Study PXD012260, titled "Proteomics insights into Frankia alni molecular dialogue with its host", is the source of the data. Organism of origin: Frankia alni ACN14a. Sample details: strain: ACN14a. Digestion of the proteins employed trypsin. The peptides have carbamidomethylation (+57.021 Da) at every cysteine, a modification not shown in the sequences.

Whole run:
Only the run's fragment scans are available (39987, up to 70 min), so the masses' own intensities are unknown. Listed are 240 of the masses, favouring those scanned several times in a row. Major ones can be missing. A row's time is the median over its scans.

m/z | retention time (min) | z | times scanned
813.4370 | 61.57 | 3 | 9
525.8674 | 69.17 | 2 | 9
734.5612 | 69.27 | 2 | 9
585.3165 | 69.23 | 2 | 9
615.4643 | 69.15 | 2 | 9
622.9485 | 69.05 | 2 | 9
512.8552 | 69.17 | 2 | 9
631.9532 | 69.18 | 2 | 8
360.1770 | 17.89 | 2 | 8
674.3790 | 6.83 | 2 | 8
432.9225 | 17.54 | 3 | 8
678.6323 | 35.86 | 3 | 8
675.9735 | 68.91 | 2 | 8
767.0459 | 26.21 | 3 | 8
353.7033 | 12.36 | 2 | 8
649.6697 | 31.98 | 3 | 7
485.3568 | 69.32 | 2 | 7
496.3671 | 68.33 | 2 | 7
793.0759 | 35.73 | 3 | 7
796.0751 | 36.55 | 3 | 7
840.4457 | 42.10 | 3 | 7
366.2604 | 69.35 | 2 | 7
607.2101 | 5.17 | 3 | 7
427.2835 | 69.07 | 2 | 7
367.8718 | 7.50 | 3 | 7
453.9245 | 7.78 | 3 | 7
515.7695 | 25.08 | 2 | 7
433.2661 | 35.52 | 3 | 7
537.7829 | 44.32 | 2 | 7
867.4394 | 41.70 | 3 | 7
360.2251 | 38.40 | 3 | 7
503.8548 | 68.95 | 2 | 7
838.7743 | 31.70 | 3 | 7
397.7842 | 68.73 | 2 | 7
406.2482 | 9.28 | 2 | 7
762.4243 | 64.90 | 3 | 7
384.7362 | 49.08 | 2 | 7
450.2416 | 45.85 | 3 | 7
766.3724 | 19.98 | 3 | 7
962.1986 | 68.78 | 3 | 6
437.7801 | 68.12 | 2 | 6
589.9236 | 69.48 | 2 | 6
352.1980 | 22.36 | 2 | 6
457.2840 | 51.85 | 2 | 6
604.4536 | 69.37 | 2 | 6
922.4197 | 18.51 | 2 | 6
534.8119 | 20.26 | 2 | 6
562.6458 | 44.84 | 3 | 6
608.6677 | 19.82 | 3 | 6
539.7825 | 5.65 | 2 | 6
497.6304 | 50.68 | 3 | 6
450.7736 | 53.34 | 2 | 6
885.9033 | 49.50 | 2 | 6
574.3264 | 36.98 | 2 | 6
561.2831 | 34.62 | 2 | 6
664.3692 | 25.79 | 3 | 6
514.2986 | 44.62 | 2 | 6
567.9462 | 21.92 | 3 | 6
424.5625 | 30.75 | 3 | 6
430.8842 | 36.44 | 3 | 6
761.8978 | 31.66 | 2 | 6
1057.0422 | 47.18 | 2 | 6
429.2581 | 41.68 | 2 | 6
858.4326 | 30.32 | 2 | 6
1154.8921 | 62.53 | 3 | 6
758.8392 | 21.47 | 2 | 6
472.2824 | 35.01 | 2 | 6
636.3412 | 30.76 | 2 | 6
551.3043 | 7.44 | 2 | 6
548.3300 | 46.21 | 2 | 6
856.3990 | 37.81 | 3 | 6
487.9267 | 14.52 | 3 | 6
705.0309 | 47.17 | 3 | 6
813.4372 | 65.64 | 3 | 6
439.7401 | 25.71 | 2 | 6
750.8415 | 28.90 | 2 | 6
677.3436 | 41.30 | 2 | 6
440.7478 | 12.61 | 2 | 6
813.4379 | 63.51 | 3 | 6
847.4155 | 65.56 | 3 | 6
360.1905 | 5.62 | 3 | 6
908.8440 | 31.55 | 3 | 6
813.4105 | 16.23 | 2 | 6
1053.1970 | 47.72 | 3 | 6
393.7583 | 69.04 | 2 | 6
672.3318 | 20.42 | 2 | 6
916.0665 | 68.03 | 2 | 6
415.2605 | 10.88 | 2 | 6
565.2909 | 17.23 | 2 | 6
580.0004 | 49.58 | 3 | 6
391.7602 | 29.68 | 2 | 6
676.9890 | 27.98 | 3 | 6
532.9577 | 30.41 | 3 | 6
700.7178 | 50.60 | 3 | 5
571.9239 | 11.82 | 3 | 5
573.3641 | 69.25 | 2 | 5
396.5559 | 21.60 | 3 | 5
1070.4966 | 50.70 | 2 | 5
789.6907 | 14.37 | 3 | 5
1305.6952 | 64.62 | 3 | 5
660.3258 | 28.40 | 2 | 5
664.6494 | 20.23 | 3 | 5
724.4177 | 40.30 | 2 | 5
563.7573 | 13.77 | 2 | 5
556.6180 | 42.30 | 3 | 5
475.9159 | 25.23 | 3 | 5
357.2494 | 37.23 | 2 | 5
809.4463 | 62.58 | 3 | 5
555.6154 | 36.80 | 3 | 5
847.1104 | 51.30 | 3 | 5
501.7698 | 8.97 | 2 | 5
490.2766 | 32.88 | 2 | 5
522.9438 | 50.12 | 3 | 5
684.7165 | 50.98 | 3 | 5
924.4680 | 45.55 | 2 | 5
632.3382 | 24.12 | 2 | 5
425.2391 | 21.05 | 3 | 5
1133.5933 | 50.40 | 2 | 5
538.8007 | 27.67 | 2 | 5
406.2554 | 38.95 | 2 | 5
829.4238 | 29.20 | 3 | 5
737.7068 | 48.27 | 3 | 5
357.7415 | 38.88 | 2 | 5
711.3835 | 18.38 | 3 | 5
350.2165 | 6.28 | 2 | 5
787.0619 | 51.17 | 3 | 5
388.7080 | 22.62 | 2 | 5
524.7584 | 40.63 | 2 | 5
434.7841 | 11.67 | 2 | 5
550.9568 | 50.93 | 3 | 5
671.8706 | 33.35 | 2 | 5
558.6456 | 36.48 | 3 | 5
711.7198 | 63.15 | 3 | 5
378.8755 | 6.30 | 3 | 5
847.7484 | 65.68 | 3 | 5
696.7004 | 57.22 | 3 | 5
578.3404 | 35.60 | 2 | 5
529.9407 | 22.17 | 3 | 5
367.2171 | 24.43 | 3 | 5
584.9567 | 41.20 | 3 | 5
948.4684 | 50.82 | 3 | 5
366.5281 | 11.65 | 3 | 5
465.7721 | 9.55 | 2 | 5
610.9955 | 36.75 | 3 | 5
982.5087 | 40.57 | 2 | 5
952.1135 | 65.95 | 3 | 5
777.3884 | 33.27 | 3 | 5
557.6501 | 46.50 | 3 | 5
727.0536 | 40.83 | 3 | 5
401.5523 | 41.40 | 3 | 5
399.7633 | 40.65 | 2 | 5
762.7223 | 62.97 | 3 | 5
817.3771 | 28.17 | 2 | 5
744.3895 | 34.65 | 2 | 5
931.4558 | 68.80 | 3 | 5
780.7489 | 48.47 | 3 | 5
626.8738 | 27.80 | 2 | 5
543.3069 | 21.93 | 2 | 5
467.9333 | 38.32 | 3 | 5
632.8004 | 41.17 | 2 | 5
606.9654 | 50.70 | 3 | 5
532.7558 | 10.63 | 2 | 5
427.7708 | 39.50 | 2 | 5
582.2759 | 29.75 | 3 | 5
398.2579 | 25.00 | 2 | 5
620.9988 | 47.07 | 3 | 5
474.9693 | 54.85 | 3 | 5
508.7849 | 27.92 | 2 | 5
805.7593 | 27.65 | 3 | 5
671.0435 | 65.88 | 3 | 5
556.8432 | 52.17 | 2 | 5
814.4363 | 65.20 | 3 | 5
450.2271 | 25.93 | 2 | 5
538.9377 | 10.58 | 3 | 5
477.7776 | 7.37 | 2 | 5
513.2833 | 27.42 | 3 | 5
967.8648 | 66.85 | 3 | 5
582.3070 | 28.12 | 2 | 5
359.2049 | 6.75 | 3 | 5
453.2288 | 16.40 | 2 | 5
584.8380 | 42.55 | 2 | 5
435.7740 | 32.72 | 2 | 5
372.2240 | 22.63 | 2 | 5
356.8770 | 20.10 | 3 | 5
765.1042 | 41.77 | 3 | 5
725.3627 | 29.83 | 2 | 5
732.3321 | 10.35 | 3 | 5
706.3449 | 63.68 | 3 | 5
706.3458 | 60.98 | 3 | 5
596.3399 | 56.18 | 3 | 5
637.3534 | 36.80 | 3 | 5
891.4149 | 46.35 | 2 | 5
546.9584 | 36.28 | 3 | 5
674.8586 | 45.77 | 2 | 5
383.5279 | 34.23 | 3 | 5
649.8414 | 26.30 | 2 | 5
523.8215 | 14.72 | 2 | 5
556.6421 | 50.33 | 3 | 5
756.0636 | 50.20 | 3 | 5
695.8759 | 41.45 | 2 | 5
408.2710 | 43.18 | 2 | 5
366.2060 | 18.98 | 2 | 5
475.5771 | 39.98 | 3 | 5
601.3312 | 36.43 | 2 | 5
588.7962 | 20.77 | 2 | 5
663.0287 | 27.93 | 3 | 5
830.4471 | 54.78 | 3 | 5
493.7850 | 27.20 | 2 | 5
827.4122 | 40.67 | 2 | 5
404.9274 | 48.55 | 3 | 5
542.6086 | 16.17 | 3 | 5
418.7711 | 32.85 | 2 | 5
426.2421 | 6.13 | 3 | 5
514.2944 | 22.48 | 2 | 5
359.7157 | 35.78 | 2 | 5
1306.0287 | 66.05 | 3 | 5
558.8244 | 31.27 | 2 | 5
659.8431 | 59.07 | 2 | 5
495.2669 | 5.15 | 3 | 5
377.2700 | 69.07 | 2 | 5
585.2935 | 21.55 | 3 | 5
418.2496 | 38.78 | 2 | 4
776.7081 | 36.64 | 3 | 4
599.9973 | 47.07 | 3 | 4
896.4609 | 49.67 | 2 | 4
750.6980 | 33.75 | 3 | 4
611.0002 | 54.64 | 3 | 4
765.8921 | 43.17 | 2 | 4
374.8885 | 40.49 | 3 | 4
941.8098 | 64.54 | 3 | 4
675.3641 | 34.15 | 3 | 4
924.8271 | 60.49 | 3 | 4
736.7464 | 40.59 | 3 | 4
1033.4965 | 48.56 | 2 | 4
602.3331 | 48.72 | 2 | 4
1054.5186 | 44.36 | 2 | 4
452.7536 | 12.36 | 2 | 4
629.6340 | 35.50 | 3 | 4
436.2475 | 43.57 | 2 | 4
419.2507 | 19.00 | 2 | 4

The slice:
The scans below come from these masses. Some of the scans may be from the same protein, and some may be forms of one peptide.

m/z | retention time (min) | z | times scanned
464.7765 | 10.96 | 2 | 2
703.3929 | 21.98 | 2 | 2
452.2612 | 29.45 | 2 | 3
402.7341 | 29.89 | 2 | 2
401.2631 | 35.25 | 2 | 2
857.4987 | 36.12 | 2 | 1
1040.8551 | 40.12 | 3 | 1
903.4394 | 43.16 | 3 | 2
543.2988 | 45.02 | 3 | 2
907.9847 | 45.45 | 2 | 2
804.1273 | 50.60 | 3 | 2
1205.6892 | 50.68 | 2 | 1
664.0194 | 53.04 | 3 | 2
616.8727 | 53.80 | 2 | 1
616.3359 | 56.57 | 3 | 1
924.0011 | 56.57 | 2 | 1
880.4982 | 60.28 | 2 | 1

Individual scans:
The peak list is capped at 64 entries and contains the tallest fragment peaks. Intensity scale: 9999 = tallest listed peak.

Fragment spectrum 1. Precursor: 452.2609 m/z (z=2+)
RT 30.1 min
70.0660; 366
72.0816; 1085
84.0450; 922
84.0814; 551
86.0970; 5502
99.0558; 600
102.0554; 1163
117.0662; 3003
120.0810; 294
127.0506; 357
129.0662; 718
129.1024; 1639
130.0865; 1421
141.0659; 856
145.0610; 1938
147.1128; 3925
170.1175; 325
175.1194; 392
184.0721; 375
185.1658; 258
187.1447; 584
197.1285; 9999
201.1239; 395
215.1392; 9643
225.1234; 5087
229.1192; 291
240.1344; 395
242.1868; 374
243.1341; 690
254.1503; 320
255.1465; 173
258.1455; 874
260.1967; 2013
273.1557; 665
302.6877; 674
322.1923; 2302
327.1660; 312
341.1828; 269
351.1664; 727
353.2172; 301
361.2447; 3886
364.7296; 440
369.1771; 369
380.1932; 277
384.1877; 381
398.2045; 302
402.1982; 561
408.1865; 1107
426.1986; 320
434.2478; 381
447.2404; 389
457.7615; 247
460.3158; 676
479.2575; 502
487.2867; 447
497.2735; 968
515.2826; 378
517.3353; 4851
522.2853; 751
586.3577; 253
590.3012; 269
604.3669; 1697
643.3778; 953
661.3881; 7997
Shortlist:
1) ELGSGVTLK	almost certain, 99%
Marked peaks: 72.0816: imm. V, 84.0450: imm. E-18, 84.0814: imm. K-17, 86.0970: imm. L/I, 102.0554: a1, 117.0662: int. GS-28, 127.0506: int. GS-18, 129.1024: y1-18, 130.0865: y1-17, 145.0610: int. GS, 147.1128: y1, 201.1239: int. VT, 215.1392: a2, 225.1234: b2-18, 240.1344: int. LGS-18, 242.1868: y2-18, 243.1341: b2, 258.1455: int. LGS, 260.1967: y2, 302.6877: y6(2+), 322.1923: y7-18(2+), 361.2447: y3, 369.1771: b4-18, 426.1986: b5-18, 460.3158: y4, 517.3353: y5, 586.3577: y6-18, 604.3669: y6, 643.3778: y7-18, 661.3881: y7

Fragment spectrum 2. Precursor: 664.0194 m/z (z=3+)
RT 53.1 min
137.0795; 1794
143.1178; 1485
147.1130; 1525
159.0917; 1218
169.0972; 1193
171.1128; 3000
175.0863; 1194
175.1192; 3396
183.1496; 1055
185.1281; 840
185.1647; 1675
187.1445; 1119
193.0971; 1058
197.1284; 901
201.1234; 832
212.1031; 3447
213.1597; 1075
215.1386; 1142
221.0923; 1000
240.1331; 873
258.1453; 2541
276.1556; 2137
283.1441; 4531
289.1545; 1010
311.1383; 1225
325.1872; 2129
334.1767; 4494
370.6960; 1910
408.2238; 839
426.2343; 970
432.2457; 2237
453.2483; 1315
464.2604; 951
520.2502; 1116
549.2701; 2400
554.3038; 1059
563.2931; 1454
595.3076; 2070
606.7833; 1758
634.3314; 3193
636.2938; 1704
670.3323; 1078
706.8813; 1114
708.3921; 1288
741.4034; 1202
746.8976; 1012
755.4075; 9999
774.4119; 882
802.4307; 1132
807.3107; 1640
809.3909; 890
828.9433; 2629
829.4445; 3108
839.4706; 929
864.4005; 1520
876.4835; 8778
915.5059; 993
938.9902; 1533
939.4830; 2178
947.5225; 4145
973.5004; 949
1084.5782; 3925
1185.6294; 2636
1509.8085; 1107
Shortlist:
1) LGYFPNLTHAPALYGVEK	almost certain, 99%
Marked peaks: 143.1178: a2, 147.1130: y1, 169.0972: int. AP, 171.1128: b2, 185.1281: int. AL, 187.1445: int. LT-28, 193.0971: int. GY-28, 197.1284: int. LT-18, 212.1031: int. PN, 215.1386: int. LT, 221.0923: int. GY, 240.1331: int. APA, 258.1453: y2-18, 276.1556: y2, 283.1441: int. YF-28, 289.1545: y5-18(2+), 311.1383: int. YF, 325.1872: int. PNL, 334.1767: b3, 426.2343: int. PNLT, 432.2457: y4, 549.2701: b10-17(2+), 563.2931: int. PNLTH, 595.3076: y5, 634.3314: int. PNLTHA, 706.8813: y13(2+), 708.3921: y6, 746.8976: y14-17(2+), 755.4075: y14(2+), 828.9433: y15(2+), 829.4445: y15(2+) isotope, 876.4835: y8, 938.9902: y17(2+), 947.5225: y9, 1084.5782: y10, 1185.6294: y11, 1509.8085: y14

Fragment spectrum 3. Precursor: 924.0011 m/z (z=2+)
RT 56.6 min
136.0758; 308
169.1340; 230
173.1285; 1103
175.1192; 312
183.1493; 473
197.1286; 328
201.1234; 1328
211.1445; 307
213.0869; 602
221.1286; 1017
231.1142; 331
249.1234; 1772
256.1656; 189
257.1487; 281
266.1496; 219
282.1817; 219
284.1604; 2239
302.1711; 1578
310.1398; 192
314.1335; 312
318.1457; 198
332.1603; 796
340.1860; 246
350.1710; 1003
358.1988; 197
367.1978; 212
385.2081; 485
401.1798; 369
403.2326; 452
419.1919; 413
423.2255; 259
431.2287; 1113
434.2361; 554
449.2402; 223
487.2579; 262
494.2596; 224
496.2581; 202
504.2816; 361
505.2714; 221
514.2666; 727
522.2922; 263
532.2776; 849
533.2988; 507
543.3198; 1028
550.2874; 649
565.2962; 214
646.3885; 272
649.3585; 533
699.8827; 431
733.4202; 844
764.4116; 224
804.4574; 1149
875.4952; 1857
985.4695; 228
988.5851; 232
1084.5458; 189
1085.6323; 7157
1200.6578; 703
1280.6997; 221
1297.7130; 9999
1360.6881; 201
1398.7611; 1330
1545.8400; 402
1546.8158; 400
Shortlist:
1) SLTFTPDPIAASLVTSAR	almost certain, 99%
Marked peaks: 173.1285: a2, 175.1192: y1, 183.1493: int. PI-28, 201.1234: b2, 211.1445: int. PI, 213.0869: int. PD, 221.1286: int. TF-28, 231.1142: int. TF-18, 249.1234: int. TF, 256.1656: int. IAA, 282.1817: int. PIA, 284.1604: b3-18, 302.1711: b3, 310.1398: int. PDP, 314.1335: int. TPD, 332.1603: int. TFT-18, 350.1710: int. TFT, 423.2255: int. PDPI, 431.2287: b4-18, 434.2361: y4, 449.2402: b4, 494.2596: int. PDPIA, 522.2922: a5, 532.2776: b5-18, 533.2988: y5, 543.3198: y11(2+), 550.2874: b5, 565.2962: int. PDPIAA, 646.3885: y6, 649.3585: y13(2+), 699.8827: y14(2+), 733.4202: y7, 764.4116: y15-18(2+), 804.4574: y8, 875.4952: y9, 988.5851: y10, 1085.6323: y11, 1200.6578: y12, 1297.7130: y13, 1398.7611: y14, 1545.8400: y15

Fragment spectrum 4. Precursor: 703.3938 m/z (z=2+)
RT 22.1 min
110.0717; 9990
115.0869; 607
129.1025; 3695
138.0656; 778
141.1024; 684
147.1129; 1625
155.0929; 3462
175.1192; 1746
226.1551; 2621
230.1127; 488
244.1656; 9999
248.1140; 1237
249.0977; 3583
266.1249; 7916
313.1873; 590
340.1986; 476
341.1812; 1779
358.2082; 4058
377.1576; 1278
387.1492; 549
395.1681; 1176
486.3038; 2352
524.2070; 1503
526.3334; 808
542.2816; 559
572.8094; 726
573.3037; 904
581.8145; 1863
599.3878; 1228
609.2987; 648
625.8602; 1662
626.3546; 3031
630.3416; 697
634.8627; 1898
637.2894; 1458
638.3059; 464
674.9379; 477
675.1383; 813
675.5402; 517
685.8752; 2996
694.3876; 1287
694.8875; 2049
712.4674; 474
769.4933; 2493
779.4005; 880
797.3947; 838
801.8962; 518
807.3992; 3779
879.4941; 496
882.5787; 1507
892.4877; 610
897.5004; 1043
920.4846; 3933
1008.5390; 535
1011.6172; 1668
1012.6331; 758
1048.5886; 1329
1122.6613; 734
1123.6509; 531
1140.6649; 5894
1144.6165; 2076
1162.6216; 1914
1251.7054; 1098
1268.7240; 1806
Shortlist:
1) HQEELGLIKNPK	almost certain, 99%
Marked peaks: 110.0717: imm. H, 129.1025: y1-18, 147.1129: y1, 226.1551: y2-18, 244.1656: y2, 248.1140: b2-18, 249.0977: b2-17, 266.1249: b2, 340.1986: y3-18, 341.1812: y3-17, 358.2082: y3, 377.1576: b3-18, 387.1492: int. QEE, 395.1681: b3, 486.3038: y4, 524.2070: b4, 572.8094: b10-18(2+), 573.3037: b10-17(2+), 581.8145: b10(2+), 599.3878: y5, 609.2987: a5, 625.8602: y11-18(2+), 626.3546: y11-17(2+), 630.3416: b11(2+), 634.8627: y11(2+), 637.2894: b5, 694.3876: parent-18(2+), 694.8875: parent-17(2+), 712.4674: y6, 769.4933: y7, 779.4005: a7, 807.3992: b7, 882.5787: y8, 892.4877: a8, 920.4846: b8, 1011.6172: y9, 1048.5886: b9, 1122.6613: y10-18, 1140.6649: y10, 1144.6165: b10-18, 1162.6216: b10, 1251.7054: y11-17, 1268.7240: y11

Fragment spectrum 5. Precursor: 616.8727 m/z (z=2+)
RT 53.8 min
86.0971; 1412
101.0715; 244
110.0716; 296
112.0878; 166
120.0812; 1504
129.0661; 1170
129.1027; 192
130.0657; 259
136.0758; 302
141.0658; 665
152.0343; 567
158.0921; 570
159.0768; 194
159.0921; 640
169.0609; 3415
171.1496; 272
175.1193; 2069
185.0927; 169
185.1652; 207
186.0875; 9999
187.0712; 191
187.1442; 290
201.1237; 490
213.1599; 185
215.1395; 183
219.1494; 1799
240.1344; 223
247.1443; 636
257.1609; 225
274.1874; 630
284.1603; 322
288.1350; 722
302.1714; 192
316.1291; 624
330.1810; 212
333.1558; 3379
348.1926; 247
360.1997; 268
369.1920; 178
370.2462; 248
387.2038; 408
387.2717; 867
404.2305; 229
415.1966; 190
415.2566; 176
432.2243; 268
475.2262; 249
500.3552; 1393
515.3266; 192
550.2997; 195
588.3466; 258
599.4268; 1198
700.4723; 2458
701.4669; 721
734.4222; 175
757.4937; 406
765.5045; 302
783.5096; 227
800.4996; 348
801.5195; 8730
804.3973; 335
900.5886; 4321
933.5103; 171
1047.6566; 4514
Shortlist:
1) GQFVTTVLLVR	almost certain, 99%
Marked peaks: 86.0971: imm. L/I, 101.0715: imm. Q, 112.0878: imm. R-17, 120.0812: imm. F, 158.0921: a2, 169.0609: b2-17, 175.1193: y1, 185.1652: int. VL-28, 186.0875: b2, 201.1237: int. VT, 213.1599: int. VL, 219.1494: int. FV-28, 247.1443: int. FV, 257.1609: y2-17, 274.1874: y2, 284.1603: int. VTT-18, 302.1714: int. VTT, 316.1291: b3-17, 330.1810: int. FVT-18, 333.1558: b3, 348.1926: int. FVT, 370.2462: y3-17, 387.2717: y3, 404.2305: a4, 415.1966: b4-17, 415.2566: int. TTVL, 432.2243: b4, 500.3552: y4, 515.3266: y9-18(2+), 599.4268: y5, 700.4723: y6, 783.5096: y7-18, 801.5195: y7, 900.5886: y8, 1047.6566: y9

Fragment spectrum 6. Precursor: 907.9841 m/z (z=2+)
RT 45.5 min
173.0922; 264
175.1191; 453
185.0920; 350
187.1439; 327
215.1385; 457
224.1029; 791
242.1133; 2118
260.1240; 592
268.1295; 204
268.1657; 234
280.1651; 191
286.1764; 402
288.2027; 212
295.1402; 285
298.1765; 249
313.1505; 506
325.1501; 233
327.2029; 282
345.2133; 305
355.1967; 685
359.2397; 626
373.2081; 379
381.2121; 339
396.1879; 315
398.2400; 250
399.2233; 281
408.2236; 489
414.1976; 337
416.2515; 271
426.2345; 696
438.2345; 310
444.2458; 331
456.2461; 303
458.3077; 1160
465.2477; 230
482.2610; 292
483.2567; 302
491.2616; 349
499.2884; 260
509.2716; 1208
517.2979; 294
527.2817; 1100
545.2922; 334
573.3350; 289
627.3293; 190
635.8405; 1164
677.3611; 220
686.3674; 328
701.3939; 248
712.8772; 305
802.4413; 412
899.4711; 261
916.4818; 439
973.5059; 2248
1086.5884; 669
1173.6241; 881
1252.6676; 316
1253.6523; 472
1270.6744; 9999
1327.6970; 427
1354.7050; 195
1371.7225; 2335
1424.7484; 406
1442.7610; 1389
Shortlist:
1) GTTLATPSLGNTQDVALR	almost certain, 99%
Marked peaks: 173.0922: int. AT, 175.1191: y1, 185.0920: int. PS, 187.1439: int. TL-28, 215.1385: int. TL, 242.1133: b3-18, 260.1240: b3, 268.1657: int. TLA-18, 280.1651: int. PSL-18, 286.1764: int. TLA, 288.2027: y2, 298.1765: int. PSL, 345.2133: a4, 355.1967: b4-18, 359.2397: y3, 373.2081: b4, 399.2233: int. TPSL, 414.1976: int. QDVA, 416.2515: a5, 426.2345: b5-18, 444.2458: b5, 458.3077: y4, 517.2979: a6, 527.2817: b6-18, 545.2922: b6, 573.3350: y5, 627.3293: y12-17(2+), 635.8405: y12(2+), 677.3611: y13-18(2+), 686.3674: y13(2+), 701.3939: y6, 712.8772: y14-18(2+), 802.4413: y7, 916.4818: y8, 973.5059: y9, 1086.5884: y10, 1173.6241: y11, 1252.6676: y12-18, 1253.6523: y12-17, 1270.6744: y12, 1354.7050: y13-17, 1371.7225: y13, 1424.7484: y14-18, 1442.7610: y14

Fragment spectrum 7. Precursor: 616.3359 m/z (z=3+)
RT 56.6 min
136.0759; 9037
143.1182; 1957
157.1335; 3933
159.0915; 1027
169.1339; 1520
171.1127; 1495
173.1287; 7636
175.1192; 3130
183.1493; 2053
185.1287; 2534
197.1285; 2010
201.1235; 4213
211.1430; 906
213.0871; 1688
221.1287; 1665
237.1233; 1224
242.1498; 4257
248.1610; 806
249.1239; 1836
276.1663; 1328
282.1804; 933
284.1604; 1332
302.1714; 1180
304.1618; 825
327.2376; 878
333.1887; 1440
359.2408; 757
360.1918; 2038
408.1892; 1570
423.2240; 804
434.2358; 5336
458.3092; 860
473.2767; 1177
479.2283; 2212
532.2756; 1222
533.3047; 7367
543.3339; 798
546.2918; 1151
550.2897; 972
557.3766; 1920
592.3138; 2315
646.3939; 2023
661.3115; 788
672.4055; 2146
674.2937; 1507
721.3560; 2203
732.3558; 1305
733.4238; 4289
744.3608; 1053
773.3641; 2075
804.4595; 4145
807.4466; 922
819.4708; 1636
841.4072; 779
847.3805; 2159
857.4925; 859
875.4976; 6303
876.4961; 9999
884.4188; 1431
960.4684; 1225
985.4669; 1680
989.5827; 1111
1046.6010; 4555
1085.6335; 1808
Same neutral mass as scan 3, in a different charge state and at about the same time. Shared peaks include that scan's y1, y4, y5, y6, y7, y8, y9 and y11.
Shortlist:
1) SLTFTPDPIAASLVTSAR	almost certain, 99%
Marked peaks: 173.1287: a2, 175.1192: y1, 201.1235: b2, 282.1804: int. PIA, 284.1604: b3-18, 302.1714: b3, 333.1887: y3, 423.2240: int. PDPI, 434.2358: y4, 532.2756: b5-18, 533.3047: y5, 550.2897: b5, 646.3939: y6, 733.4238: y7, 744.3608: b7-18, 804.4595: y8, 841.4072: b8-18, 857.4925: y9-18, 875.4976: y9, 1085.6335: y11

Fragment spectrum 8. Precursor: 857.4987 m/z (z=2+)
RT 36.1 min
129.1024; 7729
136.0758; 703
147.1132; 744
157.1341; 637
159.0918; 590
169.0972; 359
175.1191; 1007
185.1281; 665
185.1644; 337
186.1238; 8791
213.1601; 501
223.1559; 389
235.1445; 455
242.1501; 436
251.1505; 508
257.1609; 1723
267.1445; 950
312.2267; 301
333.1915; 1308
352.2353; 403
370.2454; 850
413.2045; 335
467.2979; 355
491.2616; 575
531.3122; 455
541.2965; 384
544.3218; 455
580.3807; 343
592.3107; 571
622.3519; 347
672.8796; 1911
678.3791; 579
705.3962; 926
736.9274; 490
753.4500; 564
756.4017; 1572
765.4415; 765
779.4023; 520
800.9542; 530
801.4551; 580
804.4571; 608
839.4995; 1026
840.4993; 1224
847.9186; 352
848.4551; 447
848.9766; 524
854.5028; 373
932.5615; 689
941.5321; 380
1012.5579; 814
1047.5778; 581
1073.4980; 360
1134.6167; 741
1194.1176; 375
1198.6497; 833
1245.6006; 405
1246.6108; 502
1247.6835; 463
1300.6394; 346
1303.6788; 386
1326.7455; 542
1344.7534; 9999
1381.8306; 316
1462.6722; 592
Shortlist:
1) LAGKPLSDKVLTSAWK	almost certain, 99%
Marked peaks: 129.1024: y1-18, 147.1132: y1, 157.1341: a2, 159.0918: imm. W, 185.1281: b2, 185.1644: int. VL-28, 186.1238: int. GK, 213.1601: int. VL, 242.1501: b3, 257.1609: int. AGK, 333.1915: y2, 352.2353: b4-18, 370.2454: b4, 413.2045: int. PLSD, 467.2979: b5, 491.2616: y4, 541.2965: int. PLSDK, 580.3807: b6, 592.3107: y5, 672.8796: y12(2+), 705.3962: y6, 736.9274: y13(2+), 765.4415: y14(2+), 800.9542: y15(2+), 801.4551: y15(2+) isotope, 804.4571: y7, 848.9766: parent-17(2+), 932.5615: y8, 1047.5778: y9, 1134.6167: y10, 1247.6835: y11, 1326.7455: y12-18, 1344.7534: y12

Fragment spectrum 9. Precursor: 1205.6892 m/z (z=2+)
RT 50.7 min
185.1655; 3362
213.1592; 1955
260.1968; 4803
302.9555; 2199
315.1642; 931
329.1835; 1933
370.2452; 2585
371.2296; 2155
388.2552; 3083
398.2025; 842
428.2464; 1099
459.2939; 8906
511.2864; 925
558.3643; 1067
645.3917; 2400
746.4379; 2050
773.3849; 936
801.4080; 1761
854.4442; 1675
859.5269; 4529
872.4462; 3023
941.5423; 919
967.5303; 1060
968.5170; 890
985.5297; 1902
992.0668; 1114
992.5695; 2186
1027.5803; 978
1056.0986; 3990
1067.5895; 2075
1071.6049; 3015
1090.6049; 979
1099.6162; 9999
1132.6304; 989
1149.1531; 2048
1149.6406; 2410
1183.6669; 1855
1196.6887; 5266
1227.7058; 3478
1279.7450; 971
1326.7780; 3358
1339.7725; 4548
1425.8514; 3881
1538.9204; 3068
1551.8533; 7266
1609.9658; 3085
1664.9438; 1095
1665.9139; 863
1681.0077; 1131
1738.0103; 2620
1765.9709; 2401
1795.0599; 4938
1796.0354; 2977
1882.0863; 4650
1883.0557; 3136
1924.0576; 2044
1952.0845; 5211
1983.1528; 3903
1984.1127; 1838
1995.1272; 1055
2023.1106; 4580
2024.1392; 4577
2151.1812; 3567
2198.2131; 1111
Shortlist:
1) IVSGATSGGAALVVRPDITSVAQLK	almost certain, 99%
Marked peaks: 185.1655: a2, 213.1592: b2, 260.1968: y2, 315.1642: int. VSGA, 370.2452: y3-18, 371.2296: y3-17, 388.2552: y3, 428.2464: b5, 459.2939: y4, 511.2864: b6-18, 558.3643: y5, 645.3917: y6, 746.4379: y7, 801.4080: b10, 854.4442: b11-18, 859.5269: y8, 872.4462: b11, 941.5423: y19(2+), 967.5303: b12-18, 985.5297: b12, 992.0668: y20(2+), 992.5695: y20(2+) isotope, 1027.5803: y21(2+), 1056.0986: y22(2+), 1067.5895: b23-17(2+), 1071.6049: y10, 1090.6049: y23-18(2+), 1099.6162: y23(2+), 1132.6304: b24(2+), 1149.1531: y24(2+), 1183.6669: b14, 1196.6887: parent-18(2+), 1227.7058: y11, 1326.7780: y12, 1339.7725: b15, 1425.8514: y13, 1538.9204: y14, 1551.8533: b17, 1609.9658: y15, 1664.9438: b18, 1681.0077: y16, 1738.0103: y17, 1765.9709: b19, 1795.0599: y18, 1882.0863: y19, 1952.0845: b21, 1983.1528: y20, 1995.1272: a22, 2023.1106: b22, 2151.1812: b23, 2198.2131: y23

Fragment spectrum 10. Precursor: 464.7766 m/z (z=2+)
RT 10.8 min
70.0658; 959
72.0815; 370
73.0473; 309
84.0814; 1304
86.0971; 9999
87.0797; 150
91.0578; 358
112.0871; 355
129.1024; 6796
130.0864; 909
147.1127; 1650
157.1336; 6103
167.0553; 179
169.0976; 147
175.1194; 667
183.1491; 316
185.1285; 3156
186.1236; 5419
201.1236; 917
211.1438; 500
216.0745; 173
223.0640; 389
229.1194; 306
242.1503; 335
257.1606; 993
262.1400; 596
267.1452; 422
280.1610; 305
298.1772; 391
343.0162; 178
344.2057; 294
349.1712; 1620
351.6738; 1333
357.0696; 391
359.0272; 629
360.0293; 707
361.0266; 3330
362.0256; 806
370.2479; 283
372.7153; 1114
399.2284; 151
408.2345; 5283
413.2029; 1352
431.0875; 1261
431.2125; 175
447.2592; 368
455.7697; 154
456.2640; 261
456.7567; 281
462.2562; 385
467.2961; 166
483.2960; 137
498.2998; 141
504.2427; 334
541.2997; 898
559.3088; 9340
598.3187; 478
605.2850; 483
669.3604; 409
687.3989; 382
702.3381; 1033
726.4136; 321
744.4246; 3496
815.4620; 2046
Relative to scan 8, this peptide measures about 785.44 Da lighter. Shared peaks include that scan's b2, b3, b4, b5 and y1. Moved by the same mass, divided by the ion's charge: scan 8's y9 to 262.1400 (y2 here), y10 to 349.1712 (y3 here), y12 to 559.3088 (y5 here), y12(2+) to 280.1610 (y5(2+) here), y13(2+) to 344.2057 (y6(2+) here).
Shortlist:
1) LAGKPLSDK	almost certain, 99%
Marked peaks: 70.0658: imm. P, 84.0814: imm. K-17, 86.0971: imm. L/I, 129.1024: y1-18, 130.0864: y1-17, 147.1127: y1, 157.1336: a2, 183.1491: int. PL-28, 185.1285: b2, 186.1236: int. GK, 201.1236: int. LS, 211.1438: int. PL, 242.1503: b3, 257.1606: int. AGK, 262.1400: y2, 280.1610: y5(2+), 298.1772: int. PLS, 344.2057: y6(2+), 349.1712: y3, 370.2479: b4, 372.7153: y7(2+), 399.2284: y8-18(2+), 408.2345: y8(2+), 413.2029: int. PLSD, 455.7697: parent-18(2+), 456.2640: parent-17(2+), 462.2562: y4, 467.2961: b5, 541.2997: y5-18, 559.3088: y5, 687.3989: y6, 726.4136: y7-18, 744.4246: y7, 815.4620: y8

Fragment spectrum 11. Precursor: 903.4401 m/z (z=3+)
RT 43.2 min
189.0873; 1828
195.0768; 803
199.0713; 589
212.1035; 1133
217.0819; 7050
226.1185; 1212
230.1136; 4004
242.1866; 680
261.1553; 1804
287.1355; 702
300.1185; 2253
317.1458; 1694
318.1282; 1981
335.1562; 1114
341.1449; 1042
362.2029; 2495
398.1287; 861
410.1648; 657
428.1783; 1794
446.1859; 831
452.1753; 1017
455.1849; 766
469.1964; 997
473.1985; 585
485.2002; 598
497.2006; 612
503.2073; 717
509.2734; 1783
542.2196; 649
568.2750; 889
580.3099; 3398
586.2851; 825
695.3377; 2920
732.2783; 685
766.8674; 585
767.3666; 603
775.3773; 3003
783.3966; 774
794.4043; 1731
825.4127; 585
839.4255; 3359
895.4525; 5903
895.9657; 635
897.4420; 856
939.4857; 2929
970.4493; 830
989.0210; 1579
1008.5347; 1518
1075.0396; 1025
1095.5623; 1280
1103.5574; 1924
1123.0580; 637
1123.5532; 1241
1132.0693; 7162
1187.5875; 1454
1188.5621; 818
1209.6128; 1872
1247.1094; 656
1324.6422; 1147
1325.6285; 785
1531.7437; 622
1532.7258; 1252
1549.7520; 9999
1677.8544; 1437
Shortlist:
1) TDTQGGGDVSIKPQDNSITVDAFTNK	almost certain, 99%
Marked peaks: 189.0873: a2, 199.0713: b2-18, 212.1035: int. TQ-18, 217.0819: b2, 226.1185: int. PQ, 230.1136: int. TQ, 242.1866: int. IK, 261.1553: y2, 287.1355: int. TQG, 300.1185: b3-18, 318.1282: b3, 341.1449: int. PQD, 362.2029: y3, 428.1783: b4-18, 446.1859: b4, 455.1849: int. PQDN, 485.2002: b5-18, 503.2073: b5, 509.2734: y4, 542.2196: b6-18, 580.3099: y5, 695.3377: y6, 732.2783: b8, 766.8674: y14-17(2+), 767.3666: y14-17(2+) isotope, 775.3773: y14(2+), 794.4043: y7, 839.4255: y15(2+), 895.4525: y8, 895.9657: y16(2+), 897.4420: parent-18(3+), 939.4857: y17(2+), 989.0210: y18(2+), 1008.5347: y9, 1075.0396: y20(2+), 1095.5623: y10, 1103.5574: y21(2+), 1123.0580: y22-18(2+), 1123.5532: y22-17(2+), 1132.0693: y22(2+), 1187.5875: y23-17(2+), 1209.6128: y11, 1324.6422: y12, 1531.7437: y14-18, 1532.7258: y14-17, 1549.7520: y14, 1677.8544: y15

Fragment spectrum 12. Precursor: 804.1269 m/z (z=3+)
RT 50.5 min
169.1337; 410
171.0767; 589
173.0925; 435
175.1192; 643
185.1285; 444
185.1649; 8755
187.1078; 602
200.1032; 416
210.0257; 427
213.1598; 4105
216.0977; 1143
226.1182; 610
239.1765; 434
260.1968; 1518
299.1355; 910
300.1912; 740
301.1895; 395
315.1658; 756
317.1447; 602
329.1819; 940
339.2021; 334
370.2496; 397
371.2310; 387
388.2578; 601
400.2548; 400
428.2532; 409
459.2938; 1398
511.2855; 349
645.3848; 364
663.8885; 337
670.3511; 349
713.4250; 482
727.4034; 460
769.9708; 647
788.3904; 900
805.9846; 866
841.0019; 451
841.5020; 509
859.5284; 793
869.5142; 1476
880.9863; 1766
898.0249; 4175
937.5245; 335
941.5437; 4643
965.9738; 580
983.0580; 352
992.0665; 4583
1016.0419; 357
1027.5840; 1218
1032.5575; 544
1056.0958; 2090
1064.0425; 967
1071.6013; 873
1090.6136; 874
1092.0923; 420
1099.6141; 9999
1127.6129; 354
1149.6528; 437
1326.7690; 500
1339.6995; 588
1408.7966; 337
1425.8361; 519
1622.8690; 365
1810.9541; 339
Same neutral mass as scan 9, in a different charge state and at about the same time. The peaks in common include that scan's y10, y12, y13, y19(2+), y20(2+), y21(2+), y22(2+) and y23(2+).
Shortlist:
1) IVSGATSGGAALVVRPDITSVAQLK	almost certain, 99%
Marked peaks: 173.0925: int. AT, 185.1285: int. AL, 185.1649: a2, 187.1078: int. VS, 200.1032: int. AQ, 213.1598: b2, 216.0977: int. SGA, 260.1968: y2, 300.1912: b3, 315.1658: int. VSGA, 317.1447: int. SGAT, 339.2021: b4-18, 371.2310: y3-17, 388.2578: y3, 400.2548: a5, 428.2532: b5, 459.2938: y4, 511.2855: b6-18, 645.3848: y6, 663.8885: y12(2+), 713.4250: y13(2+), 769.9708: y14(2+), 841.0019: y16(2+), 841.5020: y8-18, 859.5284: y8, 869.5142: y17(2+), 898.0249: y18(2+), 941.5437: y19(2+), 983.0580: y20-18(2+), 992.0665: y20(2+), 1027.5840: y21(2+), 1056.0958: y22(2+), 1071.6013: y10, 1090.6136: y23-18(2+), 1099.6141: y23(2+), 1326.7690: y12, 1408.7966: y13-17, 1425.8361: y13

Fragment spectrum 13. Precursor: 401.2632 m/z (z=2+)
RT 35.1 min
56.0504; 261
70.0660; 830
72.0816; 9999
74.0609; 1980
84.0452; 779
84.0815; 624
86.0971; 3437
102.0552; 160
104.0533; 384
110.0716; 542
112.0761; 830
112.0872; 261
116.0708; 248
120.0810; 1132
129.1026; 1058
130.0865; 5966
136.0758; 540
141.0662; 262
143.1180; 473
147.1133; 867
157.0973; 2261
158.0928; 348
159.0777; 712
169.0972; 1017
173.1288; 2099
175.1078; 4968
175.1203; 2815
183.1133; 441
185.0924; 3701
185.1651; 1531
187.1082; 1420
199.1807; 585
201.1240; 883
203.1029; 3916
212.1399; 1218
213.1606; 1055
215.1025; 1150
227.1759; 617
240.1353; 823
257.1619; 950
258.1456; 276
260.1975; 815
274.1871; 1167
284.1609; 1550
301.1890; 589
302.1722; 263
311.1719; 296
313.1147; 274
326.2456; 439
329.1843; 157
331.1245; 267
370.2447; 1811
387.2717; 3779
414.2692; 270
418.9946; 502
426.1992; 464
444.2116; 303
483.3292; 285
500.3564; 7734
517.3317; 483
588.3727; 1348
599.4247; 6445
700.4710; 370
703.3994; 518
Against scan 5, this peptide measures about 431.22 Da lighter. The peaks in common include that scan's y1, y2, y3, y4, y5 and y6.
Shortlist:
1) TTVLLVR	almost certain, 99%
Marked peaks: 72.0816: imm. V, 74.0609: a1, 86.0971: imm. L/I, 112.0872: imm. R-17, 158.0928: y1-17, 173.1288: int. TV-28, 175.1078: a2, 175.1203: y1, 183.1133: int. TV-18, 185.0924: b2-18, 185.1651: int. VL-28, 199.1807: int. LL-28, 201.1240: int. TV, 203.1029: b2, 213.1606: int. VL, 227.1759: int. LL, 257.1619: y2-17, 274.1871: y2, 284.1609: b3-18, 302.1722: b3, 326.2456: int. VLL, 370.2447: y3-17, 387.2717: y3, 483.3292: y4-17, 500.3564: y4, 599.4247: y5, 700.4710: y6

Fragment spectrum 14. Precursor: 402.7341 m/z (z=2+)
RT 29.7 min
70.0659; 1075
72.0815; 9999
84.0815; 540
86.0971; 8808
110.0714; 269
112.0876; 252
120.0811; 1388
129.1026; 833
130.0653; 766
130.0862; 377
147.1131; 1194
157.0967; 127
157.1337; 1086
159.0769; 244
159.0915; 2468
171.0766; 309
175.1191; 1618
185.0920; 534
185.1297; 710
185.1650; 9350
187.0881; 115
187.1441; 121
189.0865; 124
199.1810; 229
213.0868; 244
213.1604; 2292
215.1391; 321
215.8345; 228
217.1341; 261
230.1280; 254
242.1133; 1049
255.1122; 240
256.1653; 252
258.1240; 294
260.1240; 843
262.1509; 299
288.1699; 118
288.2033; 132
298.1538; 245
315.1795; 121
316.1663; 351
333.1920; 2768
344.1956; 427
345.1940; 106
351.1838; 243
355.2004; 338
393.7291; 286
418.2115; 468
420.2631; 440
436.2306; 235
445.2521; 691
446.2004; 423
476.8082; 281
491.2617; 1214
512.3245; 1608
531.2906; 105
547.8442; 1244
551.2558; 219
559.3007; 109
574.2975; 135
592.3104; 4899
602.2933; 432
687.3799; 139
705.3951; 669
Relative to scan 8, this peptide measures about 909.53 Da lighter. The peaks in common include that scan's y1, y2, y4, y5 and y6.
Shortlist:
1) VLTSAWK	almost certain, 99%
Marked peaks: 72.0815: imm. V, 84.0815: imm. K-17, 86.0971: imm. L/I, 129.1026: y1-18, 130.0862: y1-17, 147.1131: y1, 159.0769: int. SA, 159.0915: imm. W, 171.0766: int. TS-18, 185.1650: a2, 187.1441: int. LT-28, 189.0865: int. TS, 213.1604: b2, 215.1391: int. LT, 230.1280: int. AW-28, 242.1133: int. TSA-18, 258.1240: int. AW, 260.1240: int. TSA, 315.1795: y2-18, 316.1663: y2-17, 333.1920: y2, 344.1956: y6-18(2+), 393.7291: parent-18(2+), 491.2617: y4, 574.2975: y5-18, 592.3104: y5, 687.3799: y6-18, 705.3951: y6

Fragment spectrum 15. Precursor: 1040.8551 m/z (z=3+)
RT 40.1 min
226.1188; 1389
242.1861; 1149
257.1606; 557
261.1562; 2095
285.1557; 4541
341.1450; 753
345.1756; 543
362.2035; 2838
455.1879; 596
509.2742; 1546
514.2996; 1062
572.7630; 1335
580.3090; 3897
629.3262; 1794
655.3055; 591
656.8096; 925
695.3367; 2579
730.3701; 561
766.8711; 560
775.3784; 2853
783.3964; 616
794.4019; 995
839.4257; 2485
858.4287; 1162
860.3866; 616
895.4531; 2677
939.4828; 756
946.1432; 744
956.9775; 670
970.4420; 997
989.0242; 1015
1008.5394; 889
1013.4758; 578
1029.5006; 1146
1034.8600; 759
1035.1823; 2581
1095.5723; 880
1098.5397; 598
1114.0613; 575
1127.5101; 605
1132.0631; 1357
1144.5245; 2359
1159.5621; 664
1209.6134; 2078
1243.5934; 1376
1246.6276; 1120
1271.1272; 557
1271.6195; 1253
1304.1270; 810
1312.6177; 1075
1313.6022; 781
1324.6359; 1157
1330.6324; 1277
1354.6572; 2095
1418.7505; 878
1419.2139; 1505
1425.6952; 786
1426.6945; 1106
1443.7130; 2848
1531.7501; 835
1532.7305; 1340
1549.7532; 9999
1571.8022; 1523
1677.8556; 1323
Against scan 11, the neutral mass is about 412.24 Da heavier. The peaks in common include scan 11's y12, y14, y14(2+), y15, y15(2+), y17(2+), y18(2+) and y22(2+). Moved by the same mass: that scan's b2 to 629.3262 (b6 here), b3 to 730.3701 (b7 here), b4 to 858.4287 (b8 here), b8 to 1144.5245 (b12 here).
Shortlist:
1) NGLKTDTQGGGDVSIKPQDNSITVDAFTNK	almost certain, 99%
Marked peaks: 226.1188: int. PQ, 242.1861: int. LK, 257.1606: a3, 261.1562: y2, 285.1557: b3, 341.1450: int. PQD, 345.1756: y3-17, 362.2035: y3, 455.1879: int. PQDN, 509.2742: y4, 514.2996: b5, 572.7630: b12(2+), 580.3090: y5, 629.3262: b6, 655.3055: int. PQDNSI, 656.8096: b14-18(2+), 695.3367: y6, 730.3701: b7, 766.8711: y14-17(2+), 775.3784: y14(2+), 794.4019: y7, 839.4257: y15(2+), 858.4287: b8, 895.4531: y8, 939.4828: y17(2+), 946.1432: y27(3+), 989.0242: y18(2+), 1008.5394: y9, 1029.5006: b11, 1034.8600: parent-18(3+), 1035.1823: parent-17(3+), 1095.5723: y10, 1127.5101: b12-17, 1132.0631: y22(2+), 1144.5245: b12, 1209.6134: y11, 1243.5934: b13, 1246.6276: y24(2+), 1271.1272: b25(2+), 1271.6195: b25(2+) isotope, 1304.1270: y25(2+), 1312.6177: b14-18, 1313.6022: b14-17, 1324.6359: y12, 1330.6324: b14, 1354.6572: y26(2+), 1425.6952: b15-18, 1426.6945: b15-17, 1443.7130: b15, 1531.7501: y14-18, 1532.7305: y14-17, 1549.7532: y14, 1571.8022: b16, 1677.8556: y15

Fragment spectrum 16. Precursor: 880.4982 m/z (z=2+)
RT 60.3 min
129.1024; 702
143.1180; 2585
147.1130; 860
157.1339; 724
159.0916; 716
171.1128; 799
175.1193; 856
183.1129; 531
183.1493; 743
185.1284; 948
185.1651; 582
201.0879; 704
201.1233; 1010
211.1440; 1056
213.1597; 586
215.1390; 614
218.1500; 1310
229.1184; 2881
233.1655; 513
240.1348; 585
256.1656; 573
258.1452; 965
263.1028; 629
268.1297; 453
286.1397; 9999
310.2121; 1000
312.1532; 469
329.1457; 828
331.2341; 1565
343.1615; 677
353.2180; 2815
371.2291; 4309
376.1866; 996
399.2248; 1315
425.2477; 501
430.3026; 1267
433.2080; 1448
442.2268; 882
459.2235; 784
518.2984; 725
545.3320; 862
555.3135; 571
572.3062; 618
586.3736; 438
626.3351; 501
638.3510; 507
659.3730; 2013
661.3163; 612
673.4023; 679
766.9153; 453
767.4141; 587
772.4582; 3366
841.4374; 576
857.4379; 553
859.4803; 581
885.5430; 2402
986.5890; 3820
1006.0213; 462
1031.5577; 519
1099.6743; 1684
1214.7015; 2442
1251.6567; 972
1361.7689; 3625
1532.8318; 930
Shortlist:
1) LDGIFDLTILNDVLAK	almost certain, 99%
Marked peaks: 129.1024: y1-18, 143.1180: int. GI-28, 147.1130: y1, 157.1339: int. LA-28, 171.1128: int. GI, 185.1284: int. LA, 185.1651: int. VL-28, 201.1233: a2, 213.1597: int. VL, 215.1390: int. LT, 218.1500: y2, 229.1184: b2, 258.1452: a3, 263.1028: int. FD, 268.1297: b3-18, 286.1397: b3, 329.1457: int. NDV, 331.2341: y3, 343.1615: int. LND, 371.2291: a4, 376.1866: int. IFD, 399.2248: b4, 430.3026: y4, 433.2080: int. DGIF, 442.2268: int. LNDV, 545.3320: y5, 659.3730: y6, 661.3163: b6, 772.4582: y7, 857.4379: b8-18, 885.5430: y8, 986.5890: y9, 1099.6743: y10, 1214.7015: y11, 1361.7689: y12

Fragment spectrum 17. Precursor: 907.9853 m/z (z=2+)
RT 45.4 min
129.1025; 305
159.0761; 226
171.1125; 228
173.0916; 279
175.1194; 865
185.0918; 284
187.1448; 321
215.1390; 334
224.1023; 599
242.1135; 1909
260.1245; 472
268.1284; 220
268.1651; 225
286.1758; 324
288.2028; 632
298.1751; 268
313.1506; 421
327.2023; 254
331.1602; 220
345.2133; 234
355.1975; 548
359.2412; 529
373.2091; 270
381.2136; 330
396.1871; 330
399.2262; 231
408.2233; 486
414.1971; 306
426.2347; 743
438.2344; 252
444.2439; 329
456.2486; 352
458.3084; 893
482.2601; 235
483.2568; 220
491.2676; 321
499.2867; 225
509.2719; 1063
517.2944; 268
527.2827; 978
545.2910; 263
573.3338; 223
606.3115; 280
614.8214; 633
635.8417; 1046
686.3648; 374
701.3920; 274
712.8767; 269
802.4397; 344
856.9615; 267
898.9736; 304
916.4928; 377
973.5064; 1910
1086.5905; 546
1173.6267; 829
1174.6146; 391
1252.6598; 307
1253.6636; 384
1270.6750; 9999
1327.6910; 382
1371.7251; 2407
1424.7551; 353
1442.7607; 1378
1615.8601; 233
The same precursor as scan 6 and at about the same time. Shared peaks include scan 6's y9, y10, y11, y12, y12(2+), y13, y13(2+) and y14.
Shortlist:
1) GTTLATPSLGNTQDVALR	almost certain, 99%
Marked peaks: 159.0761: b2, 171.1125: int. LG, 173.0916: int. AT, 175.1194: y1, 185.0918: int. PS, 187.1448: int. TL-28, 215.1390: int. TL, 242.1135: b3-18, 260.1245: b3, 268.1651: int. TLA-18, 286.1758: int. TLA, 288.2028: y2, 298.1751: int. PSL, 345.2133: a4, 355.1975: b4-18, 359.2412: y3, 373.2091: b4, 399.2262: int. TPSL, 414.1971: int. QDVA, 426.2347: b5-18, 444.2439: b5, 458.3084: y4, 517.2944: a6, 527.2827: b6-18, 545.2910: b6, 573.3338: y5, 635.8417: y12(2+), 686.3648: y13(2+), 701.3920: y6, 712.8767: y14-18(2+), 802.4397: y7, 898.9736: parent-18(2+), 916.4928: y8, 973.5064: y9, 1086.5905: y10, 1173.6267: y11, 1252.6598: y12-18, 1253.6636: y12-17, 1270.6750: y12, 1371.7251: y13, 1424.7551: y14-18, 1442.7607: y14

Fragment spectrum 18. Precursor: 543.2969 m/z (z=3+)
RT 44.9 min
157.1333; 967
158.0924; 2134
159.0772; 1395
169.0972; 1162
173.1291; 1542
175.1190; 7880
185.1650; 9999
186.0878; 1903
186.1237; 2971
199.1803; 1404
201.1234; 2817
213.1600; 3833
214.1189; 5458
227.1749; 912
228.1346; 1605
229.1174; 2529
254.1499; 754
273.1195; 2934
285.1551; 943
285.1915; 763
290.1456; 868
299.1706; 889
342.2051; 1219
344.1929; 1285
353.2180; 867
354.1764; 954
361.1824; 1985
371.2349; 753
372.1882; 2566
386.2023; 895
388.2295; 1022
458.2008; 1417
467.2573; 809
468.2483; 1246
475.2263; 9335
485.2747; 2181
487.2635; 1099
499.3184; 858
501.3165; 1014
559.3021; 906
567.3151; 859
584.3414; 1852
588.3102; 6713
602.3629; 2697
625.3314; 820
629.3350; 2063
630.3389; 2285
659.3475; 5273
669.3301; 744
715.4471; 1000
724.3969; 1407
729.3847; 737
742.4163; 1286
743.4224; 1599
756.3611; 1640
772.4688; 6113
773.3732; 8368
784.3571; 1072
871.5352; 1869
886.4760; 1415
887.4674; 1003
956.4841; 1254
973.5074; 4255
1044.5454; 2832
Shortlist:
1) LVSANVASINALNADR	almost certain, 99%
Marked peaks: 158.0924: y1-17, 159.0772: int. SA, 173.1291: int. SI-28, 175.1190: y1, 185.1650: a2, 186.0878: int. AN, 201.1234: int. SI, 213.1600: b2, 228.1346: int. IN, 273.1195: y2-17, 285.1551: int. ANV, 290.1456: y2, 299.1706: int. INA, 353.2180: b4-18, 361.1824: y3, 372.1882: int. VSAN, 386.2023: int. ASIN, 458.2008: y4-17, 467.2573: b5-18, 468.2483: b5-17, 475.2263: y4, 485.2747: b5, 567.3151: b6-17, 584.3414: b6, 588.3102: y5, 629.3350: y12(2+), 659.3475: y6, 724.3969: b8-18, 742.4163: b8, 756.3611: y7-17, 886.4760: y8, 956.4841: y9-17, 973.5074: y9, 1044.5454: y10
Looks chimeric with: GGVVGLTLAAAR (2+, m/z 542.83): 214.1189: b3, 388.2295: y4, 501.3165: y5, 602.3629: y6, 715.4471: y7, 772.4688: y8, 871.5352: y9

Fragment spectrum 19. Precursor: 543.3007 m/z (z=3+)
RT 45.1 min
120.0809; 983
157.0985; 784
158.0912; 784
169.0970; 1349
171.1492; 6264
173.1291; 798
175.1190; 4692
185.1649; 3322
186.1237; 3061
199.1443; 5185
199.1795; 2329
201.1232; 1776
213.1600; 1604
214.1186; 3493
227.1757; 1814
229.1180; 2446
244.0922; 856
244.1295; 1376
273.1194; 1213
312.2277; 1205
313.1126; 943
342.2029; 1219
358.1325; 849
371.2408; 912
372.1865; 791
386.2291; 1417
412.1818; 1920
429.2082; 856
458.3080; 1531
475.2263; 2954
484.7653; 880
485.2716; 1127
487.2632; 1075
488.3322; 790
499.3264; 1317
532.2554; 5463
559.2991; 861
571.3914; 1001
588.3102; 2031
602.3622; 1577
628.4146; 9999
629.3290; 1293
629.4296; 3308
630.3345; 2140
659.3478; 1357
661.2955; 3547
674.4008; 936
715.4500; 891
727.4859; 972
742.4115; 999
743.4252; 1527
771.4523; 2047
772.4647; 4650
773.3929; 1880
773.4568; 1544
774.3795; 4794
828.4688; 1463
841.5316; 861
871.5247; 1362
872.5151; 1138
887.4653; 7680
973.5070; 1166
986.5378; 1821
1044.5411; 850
The same precursor as scan 18 and at about the same time. Shared peaks include scan 18's b8, y1, y4, y5, y6, y9, y10 and y12(2+).
Shortlist:
1) LVSANVASINALNADR	highly likely, 90%
Marked peaks: 158.0912: y1-17, 175.1190: y1, 185.1649: a2, 213.1600: b2, 273.1194: y2-17, 475.2263: y4, 485.2716: b5, 588.3102: y5, 629.3290: y12(2+), 659.3478: y6, 742.4115: b8, 773.3929: y7, 973.5070: y9, 1044.5411: y10
Looks chimeric with: VGTGPWTIVR (2+, m/z 543.31): 157.0985: b2, 674.4008: y5, 771.4523: y6, 828.4688: y7, 986.5378: y9

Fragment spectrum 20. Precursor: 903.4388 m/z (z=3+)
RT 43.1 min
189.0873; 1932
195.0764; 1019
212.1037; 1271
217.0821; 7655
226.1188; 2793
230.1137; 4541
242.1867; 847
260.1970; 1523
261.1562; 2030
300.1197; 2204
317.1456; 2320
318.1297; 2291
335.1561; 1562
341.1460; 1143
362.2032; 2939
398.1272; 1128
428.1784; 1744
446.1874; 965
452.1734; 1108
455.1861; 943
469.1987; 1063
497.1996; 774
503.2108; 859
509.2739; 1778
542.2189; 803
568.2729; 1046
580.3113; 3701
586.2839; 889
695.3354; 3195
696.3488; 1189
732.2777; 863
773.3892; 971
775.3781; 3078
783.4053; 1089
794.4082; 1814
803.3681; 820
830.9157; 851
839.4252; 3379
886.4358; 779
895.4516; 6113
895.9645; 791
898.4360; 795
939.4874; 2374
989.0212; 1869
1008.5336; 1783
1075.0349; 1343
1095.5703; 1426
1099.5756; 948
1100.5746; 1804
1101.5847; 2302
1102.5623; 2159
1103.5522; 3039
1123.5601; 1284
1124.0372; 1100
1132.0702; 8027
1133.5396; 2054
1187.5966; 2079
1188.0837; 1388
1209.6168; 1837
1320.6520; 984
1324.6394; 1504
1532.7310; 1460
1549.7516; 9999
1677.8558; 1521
The same precursor as scan 11 and at about the same time. The peaks in common include scan 11's y15, y15(2+), y16(2+), y17(2+), y18(2+), y20(2+), y21(2+) and y22(2+).
Shortlist:
1) TDTQGGGDVSIKPQDNSITVDAFTNK	almost certain, 99%
Marked peaks: 189.0873: a2, 212.1037: int. TQ-18, 217.0821: b2, 226.1188: int. PQ, 230.1137: int. TQ, 242.1867: int. IK, 261.1562: y2, 300.1197: b3-18, 318.1297: b3, 341.1460: int. PQD, 362.2032: y3, 428.1784: b4-18, 446.1874: b4, 455.1861: int. PQDN, 503.2108: b5, 509.2739: y4, 542.2189: b6-18, 580.3113: y5, 695.3354: y6, 732.2777: b8, 775.3781: y14(2+), 794.4082: y7, 830.9157: y15-17(2+), 839.4252: y15(2+), 895.4516: y8, 895.9645: y16(2+), 898.4360: b18-18(2+), 939.4874: y17(2+), 989.0212: y18(2+), 1008.5336: y9, 1075.0349: y20(2+), 1095.5703: y10, 1103.5522: y21(2+), 1123.5601: y22-17(2+), 1132.0702: y22(2+), 1209.6168: y11, 1324.6394: y12, 1532.7310: y14-17, 1549.7516: y14, 1677.8558: y15

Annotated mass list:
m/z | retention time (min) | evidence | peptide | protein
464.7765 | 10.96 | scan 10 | LAGKPLSDK | Conserved membrane protein (Q0RDR4)
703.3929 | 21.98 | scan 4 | HQEELGLIKNPK | Conserved membrane protein (Q0RDR4)
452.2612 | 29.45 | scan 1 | ELGSGVTLK | Conserved membrane protein (Q0RDR4)
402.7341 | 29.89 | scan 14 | VLTSAWK | Conserved membrane protein (Q0RDR4)
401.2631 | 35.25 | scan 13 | TTVLLVR | Conserved membrane protein (Q0RDR4)
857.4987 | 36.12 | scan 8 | LAGKPLSDKVLTSAWK | Conserved membrane protein (Q0RDR4)
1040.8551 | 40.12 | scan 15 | NGLKTDTQGGGDVSIKPQDNSITVDAFTNK | Conserved membrane protein (Q0RDR4)
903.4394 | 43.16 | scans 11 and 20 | TDTQGGGDVSIKPQDNSITVDAFTNK | Conserved membrane protein (Q0RDR4)
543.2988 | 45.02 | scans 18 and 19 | LVSANVASINALNADR | Conserved membrane protein (Q0RDR4)
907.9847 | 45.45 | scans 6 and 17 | GTTLATPSLGNTQDVALR | Conserved membrane protein (Q0RDR4)
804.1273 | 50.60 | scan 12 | IVSGATSGGAALVVRPDITSVAQLK | Conserved membrane protein (Q0RDR4)
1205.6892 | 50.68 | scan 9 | IVSGATSGGAALVVRPDITSVAQLK | Conserved membrane protein (Q0RDR4)
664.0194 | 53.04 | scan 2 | LGYFPNLTHAPALYGVEK | Conserved membrane protein (Q0RDR4)
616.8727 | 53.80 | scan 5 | GQFVTTVLLVR | Conserved membrane protein (Q0RDR4)
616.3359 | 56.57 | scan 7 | SLTFTPDPIAASLVTSAR | Conserved membrane protein (Q0RDR4)
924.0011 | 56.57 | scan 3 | SLTFTPDPIAASLVTSAR | Conserved membrane protein (Q0RDR4)
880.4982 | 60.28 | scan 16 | LDGIFDLTILNDVLAK | Conserved membrane protein (Q0RDR4)

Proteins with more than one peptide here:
- Scans 1, 2, 3, 4, 5, 6, 7, 8, 9, 10, 11, 12, 13, 14, 15, 16, 17, 18, 19 and 20: 15 peptides of Conserved membrane protein (FRAAL5770, Q0RDR4). These scans cover residues 7-24, 30-38, 81-123, 129-158, 193-203, 217-232 and 246-307 of its 316 residues.